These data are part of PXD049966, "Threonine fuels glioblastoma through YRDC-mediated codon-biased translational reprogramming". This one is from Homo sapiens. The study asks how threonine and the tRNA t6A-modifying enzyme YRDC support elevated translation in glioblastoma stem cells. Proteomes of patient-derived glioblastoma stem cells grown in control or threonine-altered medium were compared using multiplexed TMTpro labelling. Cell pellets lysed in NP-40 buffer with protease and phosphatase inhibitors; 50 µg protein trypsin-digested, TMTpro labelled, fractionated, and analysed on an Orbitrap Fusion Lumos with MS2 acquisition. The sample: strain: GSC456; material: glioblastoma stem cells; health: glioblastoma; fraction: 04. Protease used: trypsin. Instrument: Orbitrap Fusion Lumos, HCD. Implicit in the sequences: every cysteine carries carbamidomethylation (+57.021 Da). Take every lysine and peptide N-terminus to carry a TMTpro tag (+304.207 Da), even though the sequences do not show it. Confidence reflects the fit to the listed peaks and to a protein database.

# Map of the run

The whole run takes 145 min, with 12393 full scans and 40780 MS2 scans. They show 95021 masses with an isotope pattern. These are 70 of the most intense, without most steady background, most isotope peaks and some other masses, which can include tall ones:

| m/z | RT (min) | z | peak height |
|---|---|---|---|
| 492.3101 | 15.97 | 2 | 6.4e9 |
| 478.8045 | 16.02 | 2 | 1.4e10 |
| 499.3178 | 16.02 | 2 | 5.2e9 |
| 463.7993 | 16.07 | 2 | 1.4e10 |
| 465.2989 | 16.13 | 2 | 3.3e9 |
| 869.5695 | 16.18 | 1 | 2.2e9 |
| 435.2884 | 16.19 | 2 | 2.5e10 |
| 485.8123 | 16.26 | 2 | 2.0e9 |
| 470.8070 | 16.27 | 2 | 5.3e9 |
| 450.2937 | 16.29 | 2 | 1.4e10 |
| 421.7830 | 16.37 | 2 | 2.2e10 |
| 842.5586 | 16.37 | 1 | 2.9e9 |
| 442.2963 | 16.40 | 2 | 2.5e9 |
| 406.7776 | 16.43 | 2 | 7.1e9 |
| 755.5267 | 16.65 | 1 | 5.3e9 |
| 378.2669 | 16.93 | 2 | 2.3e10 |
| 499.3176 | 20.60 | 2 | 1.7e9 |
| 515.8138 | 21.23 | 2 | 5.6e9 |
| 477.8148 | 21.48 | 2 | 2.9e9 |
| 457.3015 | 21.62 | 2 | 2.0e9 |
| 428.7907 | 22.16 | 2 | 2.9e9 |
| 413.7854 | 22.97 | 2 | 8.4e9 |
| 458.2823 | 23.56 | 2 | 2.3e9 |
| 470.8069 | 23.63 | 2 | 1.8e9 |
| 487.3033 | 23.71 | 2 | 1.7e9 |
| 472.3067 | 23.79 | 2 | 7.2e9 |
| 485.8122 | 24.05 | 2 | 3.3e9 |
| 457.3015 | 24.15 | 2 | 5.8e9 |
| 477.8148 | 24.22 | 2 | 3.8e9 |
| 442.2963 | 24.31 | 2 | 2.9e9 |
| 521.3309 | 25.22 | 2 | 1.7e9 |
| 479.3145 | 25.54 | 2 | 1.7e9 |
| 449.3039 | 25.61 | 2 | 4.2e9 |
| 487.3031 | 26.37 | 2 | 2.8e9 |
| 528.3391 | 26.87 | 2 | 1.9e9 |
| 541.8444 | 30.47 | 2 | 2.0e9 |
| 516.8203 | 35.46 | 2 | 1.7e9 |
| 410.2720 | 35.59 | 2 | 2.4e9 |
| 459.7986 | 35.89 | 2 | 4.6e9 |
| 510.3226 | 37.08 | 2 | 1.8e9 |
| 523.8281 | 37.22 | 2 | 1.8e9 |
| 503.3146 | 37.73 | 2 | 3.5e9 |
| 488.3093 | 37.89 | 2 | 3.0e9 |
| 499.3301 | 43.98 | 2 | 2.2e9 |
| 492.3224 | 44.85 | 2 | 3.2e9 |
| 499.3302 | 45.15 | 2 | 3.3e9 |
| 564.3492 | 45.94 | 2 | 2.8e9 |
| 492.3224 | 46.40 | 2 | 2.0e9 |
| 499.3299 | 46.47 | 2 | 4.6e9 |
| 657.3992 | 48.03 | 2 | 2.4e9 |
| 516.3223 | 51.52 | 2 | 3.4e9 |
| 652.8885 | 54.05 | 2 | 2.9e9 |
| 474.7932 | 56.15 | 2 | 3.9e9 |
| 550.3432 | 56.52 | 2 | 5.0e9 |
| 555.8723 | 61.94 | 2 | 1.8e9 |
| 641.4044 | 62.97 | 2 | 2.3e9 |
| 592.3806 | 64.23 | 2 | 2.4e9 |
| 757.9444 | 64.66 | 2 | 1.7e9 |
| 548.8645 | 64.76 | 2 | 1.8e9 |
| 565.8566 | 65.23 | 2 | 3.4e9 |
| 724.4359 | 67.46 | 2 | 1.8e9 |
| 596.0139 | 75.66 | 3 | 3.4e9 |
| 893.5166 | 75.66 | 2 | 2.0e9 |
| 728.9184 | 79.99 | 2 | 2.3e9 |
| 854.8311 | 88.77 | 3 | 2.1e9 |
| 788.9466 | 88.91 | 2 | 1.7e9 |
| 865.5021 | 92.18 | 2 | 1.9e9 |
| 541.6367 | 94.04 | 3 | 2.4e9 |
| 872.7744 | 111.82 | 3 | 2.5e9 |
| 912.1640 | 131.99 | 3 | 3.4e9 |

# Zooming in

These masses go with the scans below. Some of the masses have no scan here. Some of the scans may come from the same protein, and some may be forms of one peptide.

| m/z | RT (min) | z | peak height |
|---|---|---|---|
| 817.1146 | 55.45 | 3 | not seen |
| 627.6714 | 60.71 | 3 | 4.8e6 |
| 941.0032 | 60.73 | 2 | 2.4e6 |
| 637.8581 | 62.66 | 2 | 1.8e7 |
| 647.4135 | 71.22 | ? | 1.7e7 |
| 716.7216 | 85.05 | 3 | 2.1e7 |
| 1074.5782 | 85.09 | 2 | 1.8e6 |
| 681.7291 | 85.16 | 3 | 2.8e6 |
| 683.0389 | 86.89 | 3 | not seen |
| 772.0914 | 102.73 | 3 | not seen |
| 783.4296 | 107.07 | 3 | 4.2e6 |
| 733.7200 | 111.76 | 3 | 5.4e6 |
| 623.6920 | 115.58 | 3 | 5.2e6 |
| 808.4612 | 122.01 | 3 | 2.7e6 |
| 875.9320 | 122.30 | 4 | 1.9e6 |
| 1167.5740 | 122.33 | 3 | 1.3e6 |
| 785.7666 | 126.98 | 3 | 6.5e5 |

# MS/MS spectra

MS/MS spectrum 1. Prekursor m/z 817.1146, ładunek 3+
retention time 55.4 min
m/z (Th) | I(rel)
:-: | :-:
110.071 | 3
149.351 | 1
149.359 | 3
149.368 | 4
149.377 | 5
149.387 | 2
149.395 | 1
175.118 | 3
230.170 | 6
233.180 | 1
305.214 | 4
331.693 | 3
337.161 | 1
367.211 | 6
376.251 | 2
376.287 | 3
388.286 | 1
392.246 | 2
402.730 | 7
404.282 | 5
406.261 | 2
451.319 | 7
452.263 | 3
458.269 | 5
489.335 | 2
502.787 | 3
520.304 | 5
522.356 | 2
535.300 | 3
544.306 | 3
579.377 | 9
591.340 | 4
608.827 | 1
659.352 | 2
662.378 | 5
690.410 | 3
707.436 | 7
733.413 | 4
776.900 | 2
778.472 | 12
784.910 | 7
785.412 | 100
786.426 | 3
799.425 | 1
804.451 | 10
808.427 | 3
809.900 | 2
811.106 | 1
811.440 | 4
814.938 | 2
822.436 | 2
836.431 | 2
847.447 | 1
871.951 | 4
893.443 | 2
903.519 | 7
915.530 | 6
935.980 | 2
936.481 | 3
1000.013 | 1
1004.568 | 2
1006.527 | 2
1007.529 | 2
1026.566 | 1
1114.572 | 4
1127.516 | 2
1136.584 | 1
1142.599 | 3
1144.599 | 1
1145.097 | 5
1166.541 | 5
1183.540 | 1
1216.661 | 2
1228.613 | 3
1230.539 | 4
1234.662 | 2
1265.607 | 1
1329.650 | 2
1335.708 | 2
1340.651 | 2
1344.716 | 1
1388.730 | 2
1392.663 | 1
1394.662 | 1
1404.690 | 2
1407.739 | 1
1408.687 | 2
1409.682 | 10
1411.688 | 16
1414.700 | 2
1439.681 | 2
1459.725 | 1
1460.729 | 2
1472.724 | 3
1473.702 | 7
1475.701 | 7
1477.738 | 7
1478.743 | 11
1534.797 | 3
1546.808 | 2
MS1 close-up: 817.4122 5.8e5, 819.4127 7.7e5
Marked peaks: [(451.319, "y1 +K"), (522.356, "y2 +A"), (579.377, "y3 +G"), (707.436, "y4 +Q"), (778.472, "y5 +A"), (915.530, "y6 +H"), (458.269, "y6^2"), (1344.716, "y10"), (1546.808, "y12 +TT"), (392.246, "b1 +S"), (520.304, "b3 +GA"), (591.340, "b4 +A"), (662.378, "b5 +A"), (733.413, "b6 +A"), (804.451, "b7 +A"), (903.519, "b8 +V"), (1004.568, "b9 +T"), (1234.662, "b11 +TE"), (1335.708, "b12 +T"), (1534.797, "b14 +AQ"), (836.431, "b15^2 +H"), (871.951, "b16^2 +A"), (935.980, "b17^2 +Q"), (1000.013, "b19^2 +GA"), (690.410, "y4-NH3"), (1026.566, "y7-NH3"), (1388.730, "b13-H2O"), (811.106, "parent-H2O^3"), (811.440, "parent-NH3^3"), (337.161, "AQH internal"), (110.071, "immonium H"), (305.214, "cleaved tag"), (936.481, "b17^2 M+1")]
ID: SGAAAAAVTTETAQHAQGAK - 99%

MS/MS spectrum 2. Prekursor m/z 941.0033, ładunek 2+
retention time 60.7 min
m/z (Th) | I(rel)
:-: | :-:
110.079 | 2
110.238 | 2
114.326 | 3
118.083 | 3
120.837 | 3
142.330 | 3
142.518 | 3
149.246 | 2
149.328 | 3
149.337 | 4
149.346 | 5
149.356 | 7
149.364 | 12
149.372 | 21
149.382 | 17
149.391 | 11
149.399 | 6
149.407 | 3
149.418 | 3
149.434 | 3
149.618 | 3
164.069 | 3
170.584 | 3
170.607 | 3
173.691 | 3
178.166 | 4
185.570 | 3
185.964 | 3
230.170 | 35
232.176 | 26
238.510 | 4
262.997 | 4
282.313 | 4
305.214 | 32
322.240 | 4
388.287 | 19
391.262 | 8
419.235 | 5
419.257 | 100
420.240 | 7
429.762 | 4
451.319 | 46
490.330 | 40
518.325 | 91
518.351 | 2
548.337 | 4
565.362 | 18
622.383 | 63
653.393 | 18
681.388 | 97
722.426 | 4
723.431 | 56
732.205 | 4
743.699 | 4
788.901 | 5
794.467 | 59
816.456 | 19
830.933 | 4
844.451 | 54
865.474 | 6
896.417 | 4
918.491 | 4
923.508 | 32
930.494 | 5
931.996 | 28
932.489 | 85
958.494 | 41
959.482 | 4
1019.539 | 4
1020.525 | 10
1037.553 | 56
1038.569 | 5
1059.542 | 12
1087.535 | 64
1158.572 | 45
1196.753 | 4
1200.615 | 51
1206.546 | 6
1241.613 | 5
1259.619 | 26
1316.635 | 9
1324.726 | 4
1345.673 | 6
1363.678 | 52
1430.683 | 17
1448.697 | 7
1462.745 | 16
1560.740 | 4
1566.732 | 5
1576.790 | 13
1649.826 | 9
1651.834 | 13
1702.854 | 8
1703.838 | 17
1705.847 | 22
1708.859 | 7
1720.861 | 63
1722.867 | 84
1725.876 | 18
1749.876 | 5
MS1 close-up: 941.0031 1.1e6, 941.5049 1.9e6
Marked peaks: [(451.319, "y1 +K"), (565.362, "y2 +N"), (622.383, "y3 +G"), (723.431, "y4 +T"), (794.467, "y5 +A"), (923.508, "y6 +E"), (1037.553, "y7 +N"), (1200.615, "y8 +Y"), (1363.678, "y9 +Y"), (1462.745, "y10 +V"), (419.257, "b1 +N"), (518.325, "b2 +V"), (681.388, "b3 +Y"), (844.451, "b4 +Y"), (958.494, "b5 +N"), (1087.535, "b6 +E"), (1158.572, "b7 +A"), (1259.619, "b8 +T"), (1316.635, "b9 +G"), (1430.683, "b10 +N"), (548.337, "y2-NH3"), (1019.539, "y7-H2O"), (1020.525, "y7-NH3"), (1345.673, "y9-H2O"), (1241.613, "b8-H2O"), (391.262, "a1"), (490.330, "a2"), (653.393, "a3"), (816.456, "a4"), (930.494, "a5"), (1059.542, "a6"), (931.996, "parent-H2O^2"), (932.489, "parent-NH3^2"), (305.214, "cleaved tag")]
ID: NVYYNEATGNK - 99%

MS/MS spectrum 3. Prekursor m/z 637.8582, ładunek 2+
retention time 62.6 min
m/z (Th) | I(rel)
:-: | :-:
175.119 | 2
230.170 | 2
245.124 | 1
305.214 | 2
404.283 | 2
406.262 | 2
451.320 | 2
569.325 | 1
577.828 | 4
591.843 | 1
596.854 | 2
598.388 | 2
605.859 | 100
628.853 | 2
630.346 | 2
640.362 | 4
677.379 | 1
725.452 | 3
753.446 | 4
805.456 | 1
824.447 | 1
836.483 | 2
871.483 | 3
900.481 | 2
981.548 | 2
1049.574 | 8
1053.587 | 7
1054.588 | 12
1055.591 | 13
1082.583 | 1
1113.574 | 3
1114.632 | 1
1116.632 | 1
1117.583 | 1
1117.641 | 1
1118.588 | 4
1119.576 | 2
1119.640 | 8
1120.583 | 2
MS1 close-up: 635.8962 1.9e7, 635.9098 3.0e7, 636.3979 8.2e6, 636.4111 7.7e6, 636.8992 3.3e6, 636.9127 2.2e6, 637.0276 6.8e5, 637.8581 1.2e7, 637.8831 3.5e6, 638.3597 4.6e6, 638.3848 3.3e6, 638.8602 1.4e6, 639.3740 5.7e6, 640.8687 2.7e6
Marked peaks: [(175.119, "y1 +R"), (406.262, "b1 +T"), (569.325, "b2 +Y"), (640.362, "b3 +A"), (753.446, "b4 +I"), (900.481, "b5 +M[+15.9949]"), (245.124, "y2-NH3"), (805.456, "y7-CH4SO"), (836.483, "b5-CH4SO"), (1082.583, "b7-H2O"), (725.452, "a4"), (605.859, "parent-CH4SO^2"), (628.853, "parent-H2O^2"), (305.214, "cleaved tag")]
ID: TYAIM[+15.9949]ISR - 90%

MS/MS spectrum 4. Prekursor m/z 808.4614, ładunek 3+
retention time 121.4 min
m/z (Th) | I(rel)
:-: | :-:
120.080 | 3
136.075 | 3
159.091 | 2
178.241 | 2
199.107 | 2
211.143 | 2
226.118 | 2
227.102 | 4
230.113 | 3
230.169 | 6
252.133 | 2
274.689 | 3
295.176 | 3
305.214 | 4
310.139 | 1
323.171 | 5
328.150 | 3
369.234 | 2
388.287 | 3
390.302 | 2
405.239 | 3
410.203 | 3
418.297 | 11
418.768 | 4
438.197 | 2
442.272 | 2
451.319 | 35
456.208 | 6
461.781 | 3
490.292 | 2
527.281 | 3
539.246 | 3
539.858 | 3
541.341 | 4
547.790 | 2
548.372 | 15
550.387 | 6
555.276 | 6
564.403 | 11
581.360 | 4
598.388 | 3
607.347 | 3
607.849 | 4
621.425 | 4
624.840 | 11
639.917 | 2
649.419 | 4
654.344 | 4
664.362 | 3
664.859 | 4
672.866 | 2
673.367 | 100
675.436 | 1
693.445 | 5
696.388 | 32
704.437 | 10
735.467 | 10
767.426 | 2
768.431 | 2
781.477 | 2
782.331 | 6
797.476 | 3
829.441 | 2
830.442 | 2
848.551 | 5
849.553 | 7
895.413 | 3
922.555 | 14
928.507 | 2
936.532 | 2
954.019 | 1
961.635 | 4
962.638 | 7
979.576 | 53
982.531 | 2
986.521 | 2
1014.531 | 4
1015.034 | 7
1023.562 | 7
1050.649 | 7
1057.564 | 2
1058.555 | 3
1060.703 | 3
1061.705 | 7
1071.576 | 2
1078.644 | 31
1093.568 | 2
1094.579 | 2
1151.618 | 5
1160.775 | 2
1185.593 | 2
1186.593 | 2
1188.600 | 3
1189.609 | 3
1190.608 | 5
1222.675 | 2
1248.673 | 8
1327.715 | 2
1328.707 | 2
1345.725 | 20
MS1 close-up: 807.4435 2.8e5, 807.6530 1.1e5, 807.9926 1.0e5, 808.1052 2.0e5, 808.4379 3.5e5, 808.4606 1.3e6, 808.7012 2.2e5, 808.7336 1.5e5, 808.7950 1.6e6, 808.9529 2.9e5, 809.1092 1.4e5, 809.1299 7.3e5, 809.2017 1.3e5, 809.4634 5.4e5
Marked peaks: [(451.319, "y1 +K"), (564.403, "y2 +L"), (693.445, "y3 +E"), (936.532, "y5 +EN"), (1023.562, "y6 +S"), (1151.618, "y8 +GA"), (1248.673, "y9 +P"), (624.840, "y9^2"), (1345.725, "y10 +P"), (673.367, "y10^2"), (418.297, "b1 +L"), (581.360, "b2 +Y"), (696.388, "b3 +D"), (922.555, "b5 +IL"), (979.576, "b6 +G"), (1078.644, "b7 +V"), (675.436, "y3-H2O"), (1327.715, "y10-H2O"), (1328.707, "y10-NH3"), (664.362, "y10-H2O^2"), (664.859, "y10-NH3^2"), (390.302, "a1"), (1050.649, "a7"), (226.118, "PGA internal"), (252.133, "PPG internal"), (323.171, "PPGA internal"), (410.203, "PPGAS internal"), (539.246, "PPGASE internal"), (136.075, "immonium Y"), (305.214, "cleaved tag")]
ID: LYDILGVPPGASENELK - 99%

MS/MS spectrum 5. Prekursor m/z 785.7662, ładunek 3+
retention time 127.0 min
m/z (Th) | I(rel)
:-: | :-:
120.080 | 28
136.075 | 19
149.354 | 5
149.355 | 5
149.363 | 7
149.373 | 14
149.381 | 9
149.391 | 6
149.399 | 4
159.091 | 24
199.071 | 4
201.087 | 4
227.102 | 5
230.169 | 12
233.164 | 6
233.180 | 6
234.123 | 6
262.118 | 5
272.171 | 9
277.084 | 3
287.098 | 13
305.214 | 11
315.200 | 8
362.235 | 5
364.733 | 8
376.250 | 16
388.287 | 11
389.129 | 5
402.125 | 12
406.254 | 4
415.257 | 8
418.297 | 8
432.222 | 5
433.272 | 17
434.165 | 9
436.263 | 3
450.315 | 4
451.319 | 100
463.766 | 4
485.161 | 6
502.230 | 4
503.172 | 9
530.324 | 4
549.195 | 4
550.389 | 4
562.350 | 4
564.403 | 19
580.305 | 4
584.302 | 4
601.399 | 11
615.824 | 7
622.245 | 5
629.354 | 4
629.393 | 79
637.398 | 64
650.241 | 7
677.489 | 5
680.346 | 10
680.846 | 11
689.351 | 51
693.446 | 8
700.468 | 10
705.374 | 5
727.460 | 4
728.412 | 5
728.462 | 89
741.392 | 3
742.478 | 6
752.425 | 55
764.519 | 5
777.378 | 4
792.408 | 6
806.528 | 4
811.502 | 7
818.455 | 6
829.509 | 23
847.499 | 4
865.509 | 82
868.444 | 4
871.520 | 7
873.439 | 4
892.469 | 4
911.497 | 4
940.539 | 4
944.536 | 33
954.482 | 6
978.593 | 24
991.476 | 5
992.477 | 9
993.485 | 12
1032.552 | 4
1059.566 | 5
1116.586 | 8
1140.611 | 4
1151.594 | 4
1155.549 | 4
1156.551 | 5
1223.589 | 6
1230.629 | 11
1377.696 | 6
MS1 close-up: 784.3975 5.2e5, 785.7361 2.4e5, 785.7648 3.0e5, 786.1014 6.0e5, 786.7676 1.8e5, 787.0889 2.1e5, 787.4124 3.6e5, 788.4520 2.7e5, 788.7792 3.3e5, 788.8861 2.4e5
Marked peaks: [(451.319, "y1 +K"), (637.398, "y2 +W"), (752.425, "y3 +D"), (865.509, "y4 +L"), (978.593, "y5 +I"), (376.250, "b1 +A"), (433.272, "b2 +G"), (530.324, "b3 +P"), (629.393, "b4 +V"), (728.462, "b5 +V"), (829.509, "b6 +T"), (944.536, "b7 +D"), (1059.566, "b8 +N[+0.9840]"), (1116.586, "b9 +G"), (1230.629, "b10 +N"), (1377.696, "b11 +F"), (847.499, "y4-H2O"), (415.257, "b2-H2O"), (811.502, "b6-H2O"), (601.399, "a4"), (700.468, "a5"), (234.123, "NF-CO internal"), (262.118, "NF internal"), (287.098, "N[+0.9840]GN internal"), (389.129, "TDN[+0.9840]G internal"), (402.125, "DN[+0.9840]GN internal"), (432.222, "GNFI internal"), (434.165, "N[+0.9840]GNF internal"), (120.080, "immonium F"), (159.091, "immonium W"), (305.214, "cleaved tag")]
ID: AGPVVTDN[+0.9840]GNFILDWK - 99%

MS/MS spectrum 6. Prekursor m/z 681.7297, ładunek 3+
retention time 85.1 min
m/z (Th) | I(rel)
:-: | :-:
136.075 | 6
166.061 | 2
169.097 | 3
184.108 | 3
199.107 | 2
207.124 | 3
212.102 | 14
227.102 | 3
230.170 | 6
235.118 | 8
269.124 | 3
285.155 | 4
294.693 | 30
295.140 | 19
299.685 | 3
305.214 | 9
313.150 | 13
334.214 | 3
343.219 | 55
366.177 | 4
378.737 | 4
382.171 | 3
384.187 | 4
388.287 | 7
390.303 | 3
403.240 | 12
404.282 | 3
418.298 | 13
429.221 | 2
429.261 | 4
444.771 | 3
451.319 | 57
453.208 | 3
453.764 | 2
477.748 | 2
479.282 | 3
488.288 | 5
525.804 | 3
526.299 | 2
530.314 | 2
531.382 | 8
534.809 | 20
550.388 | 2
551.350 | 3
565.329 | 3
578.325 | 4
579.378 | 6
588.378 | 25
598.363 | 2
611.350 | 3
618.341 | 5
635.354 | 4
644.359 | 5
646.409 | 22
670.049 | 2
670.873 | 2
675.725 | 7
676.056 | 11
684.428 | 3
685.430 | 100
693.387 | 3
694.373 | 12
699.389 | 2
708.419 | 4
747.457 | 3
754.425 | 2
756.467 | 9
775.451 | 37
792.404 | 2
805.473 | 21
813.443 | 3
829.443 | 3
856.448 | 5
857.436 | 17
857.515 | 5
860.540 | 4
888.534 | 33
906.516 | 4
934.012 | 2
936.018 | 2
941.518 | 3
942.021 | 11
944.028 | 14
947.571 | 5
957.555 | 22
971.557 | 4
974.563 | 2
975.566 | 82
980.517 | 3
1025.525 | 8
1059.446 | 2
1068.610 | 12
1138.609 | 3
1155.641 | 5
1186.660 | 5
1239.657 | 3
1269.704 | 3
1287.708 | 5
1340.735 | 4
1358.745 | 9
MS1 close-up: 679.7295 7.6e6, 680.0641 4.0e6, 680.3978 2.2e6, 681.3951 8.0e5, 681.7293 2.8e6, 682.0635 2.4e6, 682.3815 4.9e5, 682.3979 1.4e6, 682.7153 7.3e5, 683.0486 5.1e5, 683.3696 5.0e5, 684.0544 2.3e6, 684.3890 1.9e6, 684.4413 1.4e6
Marked peaks: [(451.319, "y1 +K"), (588.378, "y2 +H"), (294.693, "y2^2"), (685.430, "y3 +P"), (343.219, "y3^2"), (756.467, "y4 +A"), (378.737, "y4^2"), (857.515, "y5 +T"), (429.261, "y5^2"), (971.557, "y6 +N"), (1068.610, "y7 +P"), (534.809, "y7^2"), (1155.641, "y8 +S"), (578.325, "y8^2"), (699.389, "y10^2 +EL"), (813.443, "y12^2 +LD"), (418.298, "b1 +L"), (531.382, "b2 +L"), (646.409, "b3 +D"), (775.451, "b4 +E"), (888.534, "b5 +L"), (975.566, "b6 +S"), (1186.660, "b8 +PN"), (1287.708, "b9 +T"), (1358.745, "b10 +A"), (525.804, "y7-H2O^2"), (526.299, "y7-NH3^2"), (1138.609, "y8-NH3"), (957.555, "b6-H2O"), (1269.704, "b9-H2O"), (1340.735, "b10-H2O"), (390.303, "a1"), (747.457, "a4"), (860.540, "a5"), (947.571, "a6"), (675.725, "parent-H2O^3"), (676.056, "parent-NH3^3"), (169.097, "AP internal"), (184.108, "PN-CO internal"), (207.124, "PH-CO internal"), (212.102, "PN internal"), (235.118, "PH internal"), (295.140, "PNT-H2O internal"), (313.150, "PNT internal"), (384.187, "PNTA internal"), (305.214, "cleaved tag")]
ID: LLDELSPNTAPHK - 99%

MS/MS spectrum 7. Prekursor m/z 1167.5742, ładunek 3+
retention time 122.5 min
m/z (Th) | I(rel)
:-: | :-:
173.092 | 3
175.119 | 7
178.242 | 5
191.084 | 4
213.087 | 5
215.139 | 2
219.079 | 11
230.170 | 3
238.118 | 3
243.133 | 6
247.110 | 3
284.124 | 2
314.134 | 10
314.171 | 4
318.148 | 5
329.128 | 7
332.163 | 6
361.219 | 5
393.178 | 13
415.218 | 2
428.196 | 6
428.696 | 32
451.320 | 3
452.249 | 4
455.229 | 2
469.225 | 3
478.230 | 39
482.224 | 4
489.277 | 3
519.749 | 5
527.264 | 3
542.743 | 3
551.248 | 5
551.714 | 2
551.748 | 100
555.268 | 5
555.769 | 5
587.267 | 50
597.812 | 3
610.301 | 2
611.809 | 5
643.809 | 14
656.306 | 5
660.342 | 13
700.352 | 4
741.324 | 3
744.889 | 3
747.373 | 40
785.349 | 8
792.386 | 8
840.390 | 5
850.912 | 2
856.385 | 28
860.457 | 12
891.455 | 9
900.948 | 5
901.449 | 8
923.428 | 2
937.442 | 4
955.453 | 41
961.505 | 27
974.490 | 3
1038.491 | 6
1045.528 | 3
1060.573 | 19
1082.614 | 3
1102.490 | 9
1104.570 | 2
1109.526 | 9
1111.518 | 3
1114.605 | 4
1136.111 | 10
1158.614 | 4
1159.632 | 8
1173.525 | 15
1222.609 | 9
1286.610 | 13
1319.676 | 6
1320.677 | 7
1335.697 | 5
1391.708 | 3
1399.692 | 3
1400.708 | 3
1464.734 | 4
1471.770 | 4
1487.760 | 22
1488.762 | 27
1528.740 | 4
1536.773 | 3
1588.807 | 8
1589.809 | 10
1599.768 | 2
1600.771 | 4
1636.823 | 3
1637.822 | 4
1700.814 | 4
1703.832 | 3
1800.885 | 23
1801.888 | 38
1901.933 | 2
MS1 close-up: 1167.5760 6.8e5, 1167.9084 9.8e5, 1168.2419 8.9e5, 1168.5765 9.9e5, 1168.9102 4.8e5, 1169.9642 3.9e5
Marked peaks: [(175.119, "y1 +R"), (361.219, "y3 +SV"), (489.277, "y4 +Q"), (660.342, "y6 +GN"), (747.373, "y7 +S"), (860.457, "y8 +L"), (961.505, "y9 +T"), (1060.573, "y10 +V"), (1159.632, "y11 +V"), (1319.676, "y12 +C"), (1487.760, "y14 +PA"), (1588.807, "y15 +T"), (1703.832, "y16 +D"), (1800.885, "y17 +P"), (900.948, "y17^2"), (1901.933, "y18 +T"), (656.306, "b3 +M[+31.9898]GM"), (785.349, "b4 +E"), (856.385, "b5 +A"), (955.453, "b6 +V"), (1102.490, "b7 +M[+15.9949]"), (1173.525, "b8 +A"), (1286.610, "b9 +L"), (1399.692, "b10 +L"), (1528.740, "b11 +E"), (1599.768, "b12 +A"), (1700.814, "b13 +T"), (937.442, "b6-H2O"), (1038.491, "b7-CH4SO"), (1109.526, "b8-CH4SO"), (1222.609, "b9-CH4SO"), (1335.697, "b10-CH4SO"), (1464.734, "b11-CH4SO"), (1636.823, "b13-CH4SO"), (314.134, "TPD internal"), (314.171, "LEA internal"), (318.148, "AVM[+15.9949] internal"), (329.128, "PAC internal"), (332.163, "M[+15.9949]AL internal"), (415.218, "LEAT internal"), (428.196, "PACV internal"), (482.224, "PDTPA internal"), (527.264, "PACVV internal"), (901.449, "y17^2 M+1"), (1320.677, "y12 M+1"), (1488.762, "y14 M+1"), (1589.809, "y15 M+1"), (1600.771, "b12 M+1"), (1637.822, "b13-CH4SO M+1"), (1801.888, "y17 M+1")]
ID: M[+31.9898]GMEAVM[+15.9949]ALLEATPDTPACVVTLSGNQSVR - 60%; MGM[+31.9898]EAVM[+15.9949]ALLEATPDTPACVVTLSGNQSVR - 25%

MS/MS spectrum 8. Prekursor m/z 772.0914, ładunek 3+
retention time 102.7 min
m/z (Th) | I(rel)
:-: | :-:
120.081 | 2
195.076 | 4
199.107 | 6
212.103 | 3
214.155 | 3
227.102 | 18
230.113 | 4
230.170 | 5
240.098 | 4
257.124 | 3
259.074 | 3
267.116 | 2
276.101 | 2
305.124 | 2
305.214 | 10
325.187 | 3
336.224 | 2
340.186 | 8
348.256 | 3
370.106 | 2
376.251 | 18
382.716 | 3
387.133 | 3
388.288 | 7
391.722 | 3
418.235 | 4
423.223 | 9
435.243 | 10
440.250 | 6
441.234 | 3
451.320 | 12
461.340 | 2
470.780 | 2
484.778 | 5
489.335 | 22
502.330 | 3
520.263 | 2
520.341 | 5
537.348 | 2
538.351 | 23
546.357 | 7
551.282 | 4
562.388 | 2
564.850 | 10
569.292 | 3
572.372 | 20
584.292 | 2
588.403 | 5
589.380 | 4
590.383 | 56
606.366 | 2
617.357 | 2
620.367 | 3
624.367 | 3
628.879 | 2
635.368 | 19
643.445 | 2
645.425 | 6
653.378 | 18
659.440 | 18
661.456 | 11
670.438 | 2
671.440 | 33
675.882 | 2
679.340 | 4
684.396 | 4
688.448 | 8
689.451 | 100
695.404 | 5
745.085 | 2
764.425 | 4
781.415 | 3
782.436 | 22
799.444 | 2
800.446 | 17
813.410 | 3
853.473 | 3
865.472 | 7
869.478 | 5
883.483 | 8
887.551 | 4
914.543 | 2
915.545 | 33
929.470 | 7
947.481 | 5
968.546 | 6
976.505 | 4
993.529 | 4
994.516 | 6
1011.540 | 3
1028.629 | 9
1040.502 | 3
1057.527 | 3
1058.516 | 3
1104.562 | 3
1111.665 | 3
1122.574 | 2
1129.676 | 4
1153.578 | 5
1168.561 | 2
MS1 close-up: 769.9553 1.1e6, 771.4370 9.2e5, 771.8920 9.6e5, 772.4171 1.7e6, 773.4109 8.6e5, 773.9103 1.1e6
Marked peaks: [(451.320, "y1 +K"), (538.351, "y2 +S"), (635.368, "y3 +D[-18.0106]"), (782.436, "y4 +F"), (391.722, "y4^2"), (929.470, "y5 +M[+15.9949]"), (1057.527, "y6 +Q"), (813.410, "y11^2"), (376.251, "b1 +A"), (489.335, "b2 +L"), (590.383, "b3 +T"), (689.451, "b4 +V"), (915.545, "b6 +PE"), (1028.629, "b7 +L"), (1129.676, "b8 +T"), (520.341, "y2-H2O"), (617.357, "y3-H2O"), (764.425, "y4-H2O"), (382.716, "y4-H2O^2"), (865.472, "y5-CH4SO"), (993.529, "y6-CH4SO"), (1040.502, "y6-NH3"), (520.263, "y6-H2O^2"), (1168.561, "y7-NH3"), (584.292, "y7-H2O^2"), (781.415, "y11-CH4SO^2"), (572.372, "b3-H2O"), (671.440, "b4-H2O"), (1111.665, "b8-H2O"), (348.256, "a1"), (461.340, "a2"), (562.388, "a3"), (661.456, "a4"), (887.551, "a6"), (199.107, "PE-CO internal"), (212.103, "TQ-H2O internal"), (227.102, "PE internal"), (230.113, "TQ internal"), (257.124, "QQ internal"), (276.101, "QM[+15.9949] internal"), (340.186, "PEL internal"), (441.234, "PELT internal"), (569.292, "PELTQ internal"), (120.081, "immonium F"), (305.214, "cleaved tag")]
ID: ALTVPELTQQM[+15.9949]FD[-18.0106]SK - 65%; ALTVPELTQQM[+15.9949]FDS[-18.0106]K - 10%

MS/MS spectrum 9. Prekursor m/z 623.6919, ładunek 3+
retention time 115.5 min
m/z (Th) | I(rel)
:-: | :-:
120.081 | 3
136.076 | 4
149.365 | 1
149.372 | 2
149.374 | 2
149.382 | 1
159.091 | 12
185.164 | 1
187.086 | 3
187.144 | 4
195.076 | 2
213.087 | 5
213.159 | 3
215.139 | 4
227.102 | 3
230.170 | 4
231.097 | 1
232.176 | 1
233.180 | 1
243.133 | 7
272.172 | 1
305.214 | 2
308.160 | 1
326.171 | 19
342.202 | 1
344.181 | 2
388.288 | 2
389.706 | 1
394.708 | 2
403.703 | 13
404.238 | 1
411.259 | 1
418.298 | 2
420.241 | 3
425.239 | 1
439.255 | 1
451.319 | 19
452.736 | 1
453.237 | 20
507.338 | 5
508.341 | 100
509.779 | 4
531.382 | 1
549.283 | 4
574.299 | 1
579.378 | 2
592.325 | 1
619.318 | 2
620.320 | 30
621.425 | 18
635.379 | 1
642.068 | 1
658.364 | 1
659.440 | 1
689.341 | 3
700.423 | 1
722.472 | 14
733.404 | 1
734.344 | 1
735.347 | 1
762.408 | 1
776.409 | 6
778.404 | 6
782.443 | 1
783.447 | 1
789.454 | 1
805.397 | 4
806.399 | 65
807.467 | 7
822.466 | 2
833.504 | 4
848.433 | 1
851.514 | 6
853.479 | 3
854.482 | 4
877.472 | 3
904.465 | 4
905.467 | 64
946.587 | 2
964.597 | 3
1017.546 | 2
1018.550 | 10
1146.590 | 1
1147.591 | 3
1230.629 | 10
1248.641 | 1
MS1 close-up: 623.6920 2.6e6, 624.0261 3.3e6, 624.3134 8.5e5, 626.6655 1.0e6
Marked peaks: [(451.319, "y1 +K"), (508.341, "y2 +G"), (621.425, "y3 +I"), (722.472, "y4 +T"), (851.514, "y5 +E"), (964.597, "y6 +L"), (420.241, "b1 +D"), (549.283, "b2 +E"), (620.320, "b3 +A"), (806.399, "b4 +W"), (905.467, "b5 +V"), (1018.550, "b6 +L"), (1147.591, "b7 +E"), (1248.641, "b8 +T"), (833.504, "y5-H2O"), (946.587, "y6-H2O"), (1230.629, "b8-H2O"), (592.325, "a3"), (778.404, "a4"), (877.472, "a5"), (185.164, "VL-CO internal"), (187.144, "TI-CO internal"), (213.087, "ET-H2O internal"), (213.159, "VL internal"), (215.139, "TI internal"), (231.097, "ET internal"), (243.133, "LE internal"), (326.171, "LET-H2O internal"), (342.202, "VLE internal"), (344.181, "LET internal"), (159.091, "immonium W"), (305.214, "cleaved tag")]
ID: DEAWVLETIGK - 99%

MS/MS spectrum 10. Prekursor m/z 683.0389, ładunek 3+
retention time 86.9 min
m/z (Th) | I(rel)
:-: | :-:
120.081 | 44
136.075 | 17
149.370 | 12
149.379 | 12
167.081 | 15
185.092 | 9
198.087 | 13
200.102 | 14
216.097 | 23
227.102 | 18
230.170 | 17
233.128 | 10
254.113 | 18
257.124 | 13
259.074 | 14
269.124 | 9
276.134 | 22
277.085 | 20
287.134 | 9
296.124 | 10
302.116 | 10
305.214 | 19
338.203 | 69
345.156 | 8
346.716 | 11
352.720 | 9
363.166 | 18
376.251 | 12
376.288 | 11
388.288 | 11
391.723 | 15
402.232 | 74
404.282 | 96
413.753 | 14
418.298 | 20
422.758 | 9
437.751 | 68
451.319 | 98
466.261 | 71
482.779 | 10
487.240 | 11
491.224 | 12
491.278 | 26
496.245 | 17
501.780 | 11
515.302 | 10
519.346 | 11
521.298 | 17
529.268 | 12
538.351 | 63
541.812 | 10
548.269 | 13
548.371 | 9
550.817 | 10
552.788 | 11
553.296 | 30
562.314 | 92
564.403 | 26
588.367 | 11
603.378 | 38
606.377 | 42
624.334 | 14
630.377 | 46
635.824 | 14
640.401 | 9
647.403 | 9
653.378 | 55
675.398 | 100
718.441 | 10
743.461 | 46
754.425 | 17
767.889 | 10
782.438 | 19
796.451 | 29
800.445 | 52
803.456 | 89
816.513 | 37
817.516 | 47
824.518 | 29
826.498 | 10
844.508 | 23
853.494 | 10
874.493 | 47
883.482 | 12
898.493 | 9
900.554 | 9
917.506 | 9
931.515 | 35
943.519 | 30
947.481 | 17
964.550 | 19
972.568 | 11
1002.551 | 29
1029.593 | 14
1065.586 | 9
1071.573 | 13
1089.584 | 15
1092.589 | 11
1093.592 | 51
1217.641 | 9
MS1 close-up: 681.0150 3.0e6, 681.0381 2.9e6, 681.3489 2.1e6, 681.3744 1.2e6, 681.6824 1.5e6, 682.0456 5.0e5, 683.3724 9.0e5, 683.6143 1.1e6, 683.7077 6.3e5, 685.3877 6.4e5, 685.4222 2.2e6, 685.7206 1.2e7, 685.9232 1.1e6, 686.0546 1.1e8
Marked peaks: [(451.319, "y1 +K"), (538.351, "y2 +S"), (653.378, "y3 +D"), (800.445, "y4 +F"), (947.481, "y5 +M[+15.9949]"), (404.282, "b1 +V"), (630.377, "b3 +PE"), (743.461, "b4 +L"), (844.508, "b5 +T"), (972.568, "b6 +Q"), (782.438, "y4-H2O"), (391.723, "y4-H2O^2"), (883.482, "y5-CH4SO"), (529.268, "y6-H2O^2"), (826.498, "b5-H2O"), (376.288, "a1"), (816.513, "a5"), (120.081, "immonium F"), (305.214, "cleaved tag")]
ID: VPELTQQM[+15.9949]FDSK - 99%

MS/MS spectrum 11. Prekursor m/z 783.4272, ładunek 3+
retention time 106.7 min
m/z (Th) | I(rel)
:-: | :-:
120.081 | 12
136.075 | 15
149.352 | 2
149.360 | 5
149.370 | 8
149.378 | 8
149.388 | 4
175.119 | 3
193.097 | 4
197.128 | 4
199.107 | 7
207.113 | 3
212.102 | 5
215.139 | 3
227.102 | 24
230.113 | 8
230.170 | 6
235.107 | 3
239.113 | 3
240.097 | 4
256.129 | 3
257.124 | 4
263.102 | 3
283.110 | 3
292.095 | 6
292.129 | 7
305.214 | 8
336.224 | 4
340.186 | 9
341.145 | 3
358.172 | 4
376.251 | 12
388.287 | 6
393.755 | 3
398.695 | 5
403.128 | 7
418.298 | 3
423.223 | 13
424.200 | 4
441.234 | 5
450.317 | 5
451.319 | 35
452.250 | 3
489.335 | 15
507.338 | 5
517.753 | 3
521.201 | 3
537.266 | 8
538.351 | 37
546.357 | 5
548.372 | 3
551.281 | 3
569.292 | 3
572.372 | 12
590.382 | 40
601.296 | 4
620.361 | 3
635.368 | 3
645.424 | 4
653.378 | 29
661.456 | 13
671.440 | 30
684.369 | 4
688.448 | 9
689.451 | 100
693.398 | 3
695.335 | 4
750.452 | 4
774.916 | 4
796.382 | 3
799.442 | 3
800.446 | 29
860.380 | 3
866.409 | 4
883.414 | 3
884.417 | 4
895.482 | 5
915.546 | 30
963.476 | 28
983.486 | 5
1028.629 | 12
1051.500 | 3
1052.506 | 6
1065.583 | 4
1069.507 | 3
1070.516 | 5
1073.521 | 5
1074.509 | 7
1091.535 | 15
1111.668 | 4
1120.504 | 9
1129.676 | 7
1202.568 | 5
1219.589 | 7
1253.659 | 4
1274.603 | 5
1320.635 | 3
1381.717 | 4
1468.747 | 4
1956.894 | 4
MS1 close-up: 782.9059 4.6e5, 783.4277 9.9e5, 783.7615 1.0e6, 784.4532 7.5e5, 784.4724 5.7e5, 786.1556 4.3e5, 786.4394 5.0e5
Compared with scan 10, the neutral mass is about 301.16 Da heavier. Shared peaks include that scan's y1, y2, y3 and y4.
Marked peaks: [(451.319, "y1 +K"), (538.351, "y2 +S"), (653.378, "y3 +D"), (800.446, "y4 +F"), (963.476, "y5 +M[+31.9898]"), (1091.535, "y6 +Q"), (1219.589, "y7 +Q"), (1320.635, "y8 +T"), (376.251, "b1 +A"), (489.335, "b2 +L"), (590.382, "b3 +T"), (689.451, "b4 +V"), (915.546, "b6 +PE"), (1028.629, "b7 +L"), (1129.676, "b8 +T"), (635.368, "y3-H2O"), (1073.521, "y6-H2O"), (1074.509, "y6-NH3"), (537.266, "y6-H2O^2"), (1202.568, "y7-NH3"), (601.296, "y7-H2O^2"), (572.372, "b3-H2O"), (671.440, "b4-H2O"), (1111.668, "b8-H2O"), (661.456, "a4"), (197.128, "VP internal"), (199.107, "PE-CO internal"), (212.102, "TQ-H2O internal"), (215.139, "LT internal"), (227.102, "PE internal"), (230.113, "TQ internal"), (235.107, "FD-CO internal"), (257.124, "QQ internal"), (263.102, "FD internal"), (292.095, "QM[+31.9898] internal"), (340.186, "PEL internal"), (358.172, "TQQ internal"), (441.234, "PELT internal"), (521.201, "TQQM[+31.9898] internal"), (569.292, "PELTQ internal"), (120.081, "immonium F"), (305.214, "cleaved tag")]
ID: ALTVPELTQQM[+31.9898]FDSK - 90%

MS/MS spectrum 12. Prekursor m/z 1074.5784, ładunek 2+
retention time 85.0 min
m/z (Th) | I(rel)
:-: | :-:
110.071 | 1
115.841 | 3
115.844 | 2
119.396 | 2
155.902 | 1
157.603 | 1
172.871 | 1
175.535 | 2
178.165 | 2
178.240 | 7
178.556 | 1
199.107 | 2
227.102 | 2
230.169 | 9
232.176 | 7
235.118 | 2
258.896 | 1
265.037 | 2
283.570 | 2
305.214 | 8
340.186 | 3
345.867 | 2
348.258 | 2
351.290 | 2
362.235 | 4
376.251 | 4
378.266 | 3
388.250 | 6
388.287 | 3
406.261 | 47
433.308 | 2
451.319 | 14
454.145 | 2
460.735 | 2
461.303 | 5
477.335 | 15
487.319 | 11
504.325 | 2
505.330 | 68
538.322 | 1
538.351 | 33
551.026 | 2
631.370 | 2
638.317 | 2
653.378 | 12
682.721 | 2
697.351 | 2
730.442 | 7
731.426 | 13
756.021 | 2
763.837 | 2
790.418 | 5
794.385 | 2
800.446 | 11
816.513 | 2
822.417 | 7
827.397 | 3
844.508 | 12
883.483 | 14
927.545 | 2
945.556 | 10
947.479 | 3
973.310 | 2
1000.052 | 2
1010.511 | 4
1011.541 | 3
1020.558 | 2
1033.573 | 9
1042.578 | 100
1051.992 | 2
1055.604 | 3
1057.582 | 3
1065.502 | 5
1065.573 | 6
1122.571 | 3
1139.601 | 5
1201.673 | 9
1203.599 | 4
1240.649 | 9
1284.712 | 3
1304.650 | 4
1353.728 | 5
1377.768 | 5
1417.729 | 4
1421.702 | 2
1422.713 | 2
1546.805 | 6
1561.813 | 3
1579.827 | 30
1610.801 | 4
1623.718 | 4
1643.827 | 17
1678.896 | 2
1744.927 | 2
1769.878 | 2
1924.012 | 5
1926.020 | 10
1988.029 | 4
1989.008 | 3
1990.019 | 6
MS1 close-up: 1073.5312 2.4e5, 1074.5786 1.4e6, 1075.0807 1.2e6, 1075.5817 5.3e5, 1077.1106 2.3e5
Compared with scan 10, this peptide measures about 101.05 Da heavier. Recurring here: scan 10's y1, y2, y3, y4 and y5. Moved by the same mass: scan 10's b1 to 505.330 (b2 here), b3 to 731.426 (b4 here), b4 to 844.508 (b5 here), b5 to 945.556 (b6 here).
Marked peaks: [(451.319, "y1 +K"), (538.351, "y2 +S"), (653.378, "y3 +D"), (800.446, "y4 +F"), (947.479, "y5 +M[+15.9949]"), (1203.599, "y7 +QQ"), (1304.650, "y8 +T"), (1417.729, "y9 +L"), (1643.827, "y11 +PE"), (822.417, "y11^2"), (406.261, "b1 +T"), (505.330, "b2 +V"), (731.426, "b4 +PE"), (844.508, "b5 +L"), (945.556, "b6 +T"), (1201.673, "b8 +QQ"), (1610.801, "b11 +M[+15.9949]FD"), (433.308, "y1-H2O"), (883.483, "y5-CH4SO"), (1011.541, "y6-CH4SO"), (1139.601, "y7-CH4SO"), (1240.649, "y8-CH4SO"), (1353.728, "y9-CH4SO"), (1579.827, "y11-CH4SO"), (790.418, "y11-CH4SO^2"), (1678.896, "y12-CH4SO"), (487.319, "b2-H2O"), (927.545, "b6-H2O"), (1055.604, "b7-H2O"), (1284.712, "b9-CH4SO"), (1546.805, "b11-CH4SO"), (378.266, "a1"), (477.335, "a2"), (816.513, "a5"), (1042.578, "parent-CH4SO^2"), (1065.573, "parent-H2O^2"), (199.107, "PE-CO internal"), (227.102, "PE internal"), (340.186, "PEL internal"), (697.351, "PELTQQ internal"), (305.214, "cleaved tag")]
ID: TVPELTQQM[+15.9949]FDSK - 99%

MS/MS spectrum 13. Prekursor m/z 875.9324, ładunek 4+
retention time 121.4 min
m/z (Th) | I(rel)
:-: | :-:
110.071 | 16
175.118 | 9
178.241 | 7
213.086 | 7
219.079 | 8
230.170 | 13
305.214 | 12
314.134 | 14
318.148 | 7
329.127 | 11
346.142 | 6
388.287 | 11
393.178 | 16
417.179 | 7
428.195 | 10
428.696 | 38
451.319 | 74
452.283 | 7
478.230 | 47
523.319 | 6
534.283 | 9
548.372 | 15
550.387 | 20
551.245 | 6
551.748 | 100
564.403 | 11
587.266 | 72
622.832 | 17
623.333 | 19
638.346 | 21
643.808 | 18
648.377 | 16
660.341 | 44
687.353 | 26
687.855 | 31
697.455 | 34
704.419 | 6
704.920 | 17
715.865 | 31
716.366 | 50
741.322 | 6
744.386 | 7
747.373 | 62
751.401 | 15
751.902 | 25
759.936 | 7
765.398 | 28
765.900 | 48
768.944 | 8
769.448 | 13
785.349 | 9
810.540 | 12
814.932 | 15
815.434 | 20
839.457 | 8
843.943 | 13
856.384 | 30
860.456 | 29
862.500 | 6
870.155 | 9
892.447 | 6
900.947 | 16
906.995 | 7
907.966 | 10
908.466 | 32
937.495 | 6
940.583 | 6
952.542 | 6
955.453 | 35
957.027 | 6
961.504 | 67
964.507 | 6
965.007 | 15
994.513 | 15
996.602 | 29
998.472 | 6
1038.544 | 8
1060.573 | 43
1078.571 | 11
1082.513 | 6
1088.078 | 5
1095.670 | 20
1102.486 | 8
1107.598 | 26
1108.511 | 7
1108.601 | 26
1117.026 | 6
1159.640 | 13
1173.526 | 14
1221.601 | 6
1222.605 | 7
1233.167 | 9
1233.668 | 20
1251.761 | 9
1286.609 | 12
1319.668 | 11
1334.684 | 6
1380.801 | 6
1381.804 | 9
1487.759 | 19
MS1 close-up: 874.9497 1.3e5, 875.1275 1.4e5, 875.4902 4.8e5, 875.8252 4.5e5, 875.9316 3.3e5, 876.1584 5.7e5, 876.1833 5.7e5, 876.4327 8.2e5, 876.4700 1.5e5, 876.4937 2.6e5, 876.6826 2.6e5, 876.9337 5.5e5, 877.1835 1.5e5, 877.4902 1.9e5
Marked peaks: [(175.118, "y1 +R"), (660.341, "y6"), (747.373, "y7 +S"), (860.456, "y8 +L"), (961.504, "y9 +T"), (1060.573, "y10 +V"), (1159.640, "y11 +V"), (1319.668, "y12 +C"), (1487.759, "y14 +PA"), (744.386, "y14^2"), (900.947, "y17^2 +PDT"), (785.349, "b4"), (856.384, "b5 +A"), (955.453, "b6 +V"), (1102.486, "b7 +M[+15.9949]"), (1173.526, "b8 +A"), (1286.609, "b9 +L"), (1222.605, "b9-CH4SO"), (314.134, "TPD internal"), (318.148, "AVM[+15.9949] internal"), (329.127, "PAC internal"), (428.195, "PACV internal"), (305.214, "cleaved tag")]
ID: M[+31.9898]GMEAVM[+15.9949]ALLEATPDTPACVVTLSGNQSVR - 55%; MGM[+31.9898]EAVM[+15.9949]ALLEATPDTPACVVTLSGNQSVR - 30%

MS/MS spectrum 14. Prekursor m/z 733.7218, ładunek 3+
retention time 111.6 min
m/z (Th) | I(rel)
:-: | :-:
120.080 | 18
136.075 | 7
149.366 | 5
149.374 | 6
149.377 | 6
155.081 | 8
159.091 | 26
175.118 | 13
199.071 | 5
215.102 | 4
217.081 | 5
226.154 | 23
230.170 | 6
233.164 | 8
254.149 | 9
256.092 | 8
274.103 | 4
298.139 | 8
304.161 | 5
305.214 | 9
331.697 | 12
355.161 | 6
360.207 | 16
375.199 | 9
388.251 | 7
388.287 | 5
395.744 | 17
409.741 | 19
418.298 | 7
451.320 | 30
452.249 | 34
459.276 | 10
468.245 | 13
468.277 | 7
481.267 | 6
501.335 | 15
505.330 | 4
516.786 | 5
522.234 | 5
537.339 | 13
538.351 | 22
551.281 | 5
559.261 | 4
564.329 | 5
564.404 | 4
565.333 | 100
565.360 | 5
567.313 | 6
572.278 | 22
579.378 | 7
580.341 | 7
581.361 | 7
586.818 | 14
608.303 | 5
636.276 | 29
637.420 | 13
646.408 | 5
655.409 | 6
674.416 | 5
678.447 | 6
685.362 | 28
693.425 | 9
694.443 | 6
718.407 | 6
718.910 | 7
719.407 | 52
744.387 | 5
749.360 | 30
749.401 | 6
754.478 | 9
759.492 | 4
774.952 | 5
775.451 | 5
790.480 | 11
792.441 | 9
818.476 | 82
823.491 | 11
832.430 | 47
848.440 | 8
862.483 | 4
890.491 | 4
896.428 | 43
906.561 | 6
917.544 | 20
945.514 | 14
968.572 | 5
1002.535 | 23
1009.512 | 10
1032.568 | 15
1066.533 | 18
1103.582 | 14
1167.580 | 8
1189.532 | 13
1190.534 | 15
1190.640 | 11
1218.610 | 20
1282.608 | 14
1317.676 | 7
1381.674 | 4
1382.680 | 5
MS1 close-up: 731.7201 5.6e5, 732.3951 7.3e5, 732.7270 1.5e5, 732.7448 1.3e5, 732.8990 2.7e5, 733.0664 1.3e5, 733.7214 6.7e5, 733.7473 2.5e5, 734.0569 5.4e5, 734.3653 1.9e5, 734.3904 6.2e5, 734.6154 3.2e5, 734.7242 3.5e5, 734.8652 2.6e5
Marked peaks: [(175.118, "y1 +R"), (304.161, "y2 +E"), (375.199, "y3 +A"), (522.234, "y4 +M[+15.9949]"), (636.276, "y5 +N"), (749.360, "y6 +I"), (896.428, "y7 +F"), (1009.512, "y8 +L"), (1066.533, "y9 +G"), (1167.580, "y10 +T"), (1282.608, "y11 +D"), (1381.674, "y12 +V"), (452.249, "b1 +M[+15.9949]"), (565.333, "b2 +I"), (719.407, "b4 +PG"), (818.476, "b5 +V"), (917.544, "b6 +V"), (1032.568, "b7 +D"), (1190.640, "b9 +TG"), (572.278, "y5-CH4SO"), (685.362, "y6-CH4SO"), (832.430, "y7-CH4SO"), (945.514, "y8-CH4SO"), (1002.535, "y9-CH4SO"), (1103.582, "y10-CH4SO"), (1218.610, "y11-CH4SO"), (1317.676, "y12-CH4SO"), (501.335, "b2-CH4SO"), (655.409, "b4-CH4SO"), (754.478, "b5-CH4SO"), (968.572, "b7-CH4SO"), (537.339, "a2"), (790.480, "a5"), (155.081, "PG internal"), (199.071, "DT-H2O internal"), (215.102, "VD internal"), (217.081, "DT internal"), (254.149, "PGV internal"), (256.092, "DTG-H2O internal"), (274.103, "DTG internal"), (468.245, "PGVVD internal"), (120.080, "immonium F"), (305.214, "cleaved tag"), (1382.680, "y12 M+1")]
ID: M[+15.9949]IPGVVDTGLFINM[+15.9949]AER - 99%

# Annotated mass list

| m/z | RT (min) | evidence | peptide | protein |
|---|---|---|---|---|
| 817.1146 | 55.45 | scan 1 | SGAAAAAVTTETAQHAQGAK | FECH |
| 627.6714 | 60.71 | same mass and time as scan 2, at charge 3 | NVYYNEATGNK | TUBB2B |
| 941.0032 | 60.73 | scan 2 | NVYYNEATGNK | TUBB2B |
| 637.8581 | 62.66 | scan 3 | TYAIM[+15.9949]ISR | SCRN1 |
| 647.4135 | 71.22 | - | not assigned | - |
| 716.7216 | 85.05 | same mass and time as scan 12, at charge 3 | TVPELTQQM[+15.9949]FDSK | TUBB2B (or a close relative) |
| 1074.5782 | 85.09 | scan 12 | TVPELTQQM[+15.9949]FDSK | TUBB2B (or a close relative) |
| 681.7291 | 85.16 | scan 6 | LLDELSPNTAPHK | FECH |
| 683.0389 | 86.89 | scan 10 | VPELTQQM[+15.9949]FDSK | TUBB2B (or a close relative) |
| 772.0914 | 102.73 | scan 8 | ALTVPELTQQM[+15.9949]FD[-18.0106]SK (uncertain) | TUBB2B (or a close relative), if the peptide is right |
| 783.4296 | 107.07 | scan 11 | ALTVPELTQQM[+31.9898]FDSK | TUBB2B (or a close relative) |
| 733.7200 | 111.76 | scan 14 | M[+15.9949]IPGVVDTGLFINM[+15.9949]AER | RPIA |
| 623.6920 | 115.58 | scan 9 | DEAWVLETIGK | SCRN1 |
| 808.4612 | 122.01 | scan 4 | LYDILGVPPGASENELK | DNAJA2 |
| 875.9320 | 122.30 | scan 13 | M[+31.9898]GMEAVM[+15.9949]ALLEATPDTPACVVTLSGNQSVR (site uncertain) | PFKL |
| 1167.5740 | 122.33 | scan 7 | M[+31.9898]GMEAVM[+15.9949]ALLEATPDTPACVVTLSGNQSVR (site uncertain) | PFKL |
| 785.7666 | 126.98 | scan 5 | AGPVVTDN[+0.9840]GNFILDWK | RPIA |

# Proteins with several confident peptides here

- Scans 1 and 6: 2 peptides of Ferrochelatase, mitochondrial (FECH, P22830). These scans cover residues 38-57 and 146-158 of its 423 residues.
- Scans 2, 10, 11 and 12: 4 peptides of Tubulin beta-2B chain (TUBB2B, Q9BVA1). These scans cover residues 48-58 and 283-297 of its 445 residues. 3 of the peptides could also come from a close relative. Scan 8 may belong here too.
- Scans 3 and 9: 2 peptides of Secernin-1 (SCRN1, Q12765). These scans cover residues 65-72 and 163-173 of its 414 residues.
- Scans 5 and 14: 2 peptides of Ribose-5-phosphate isomerase (RPIA, P49247). These scans cover residues 246-261 and 277-293 of its 311 residues.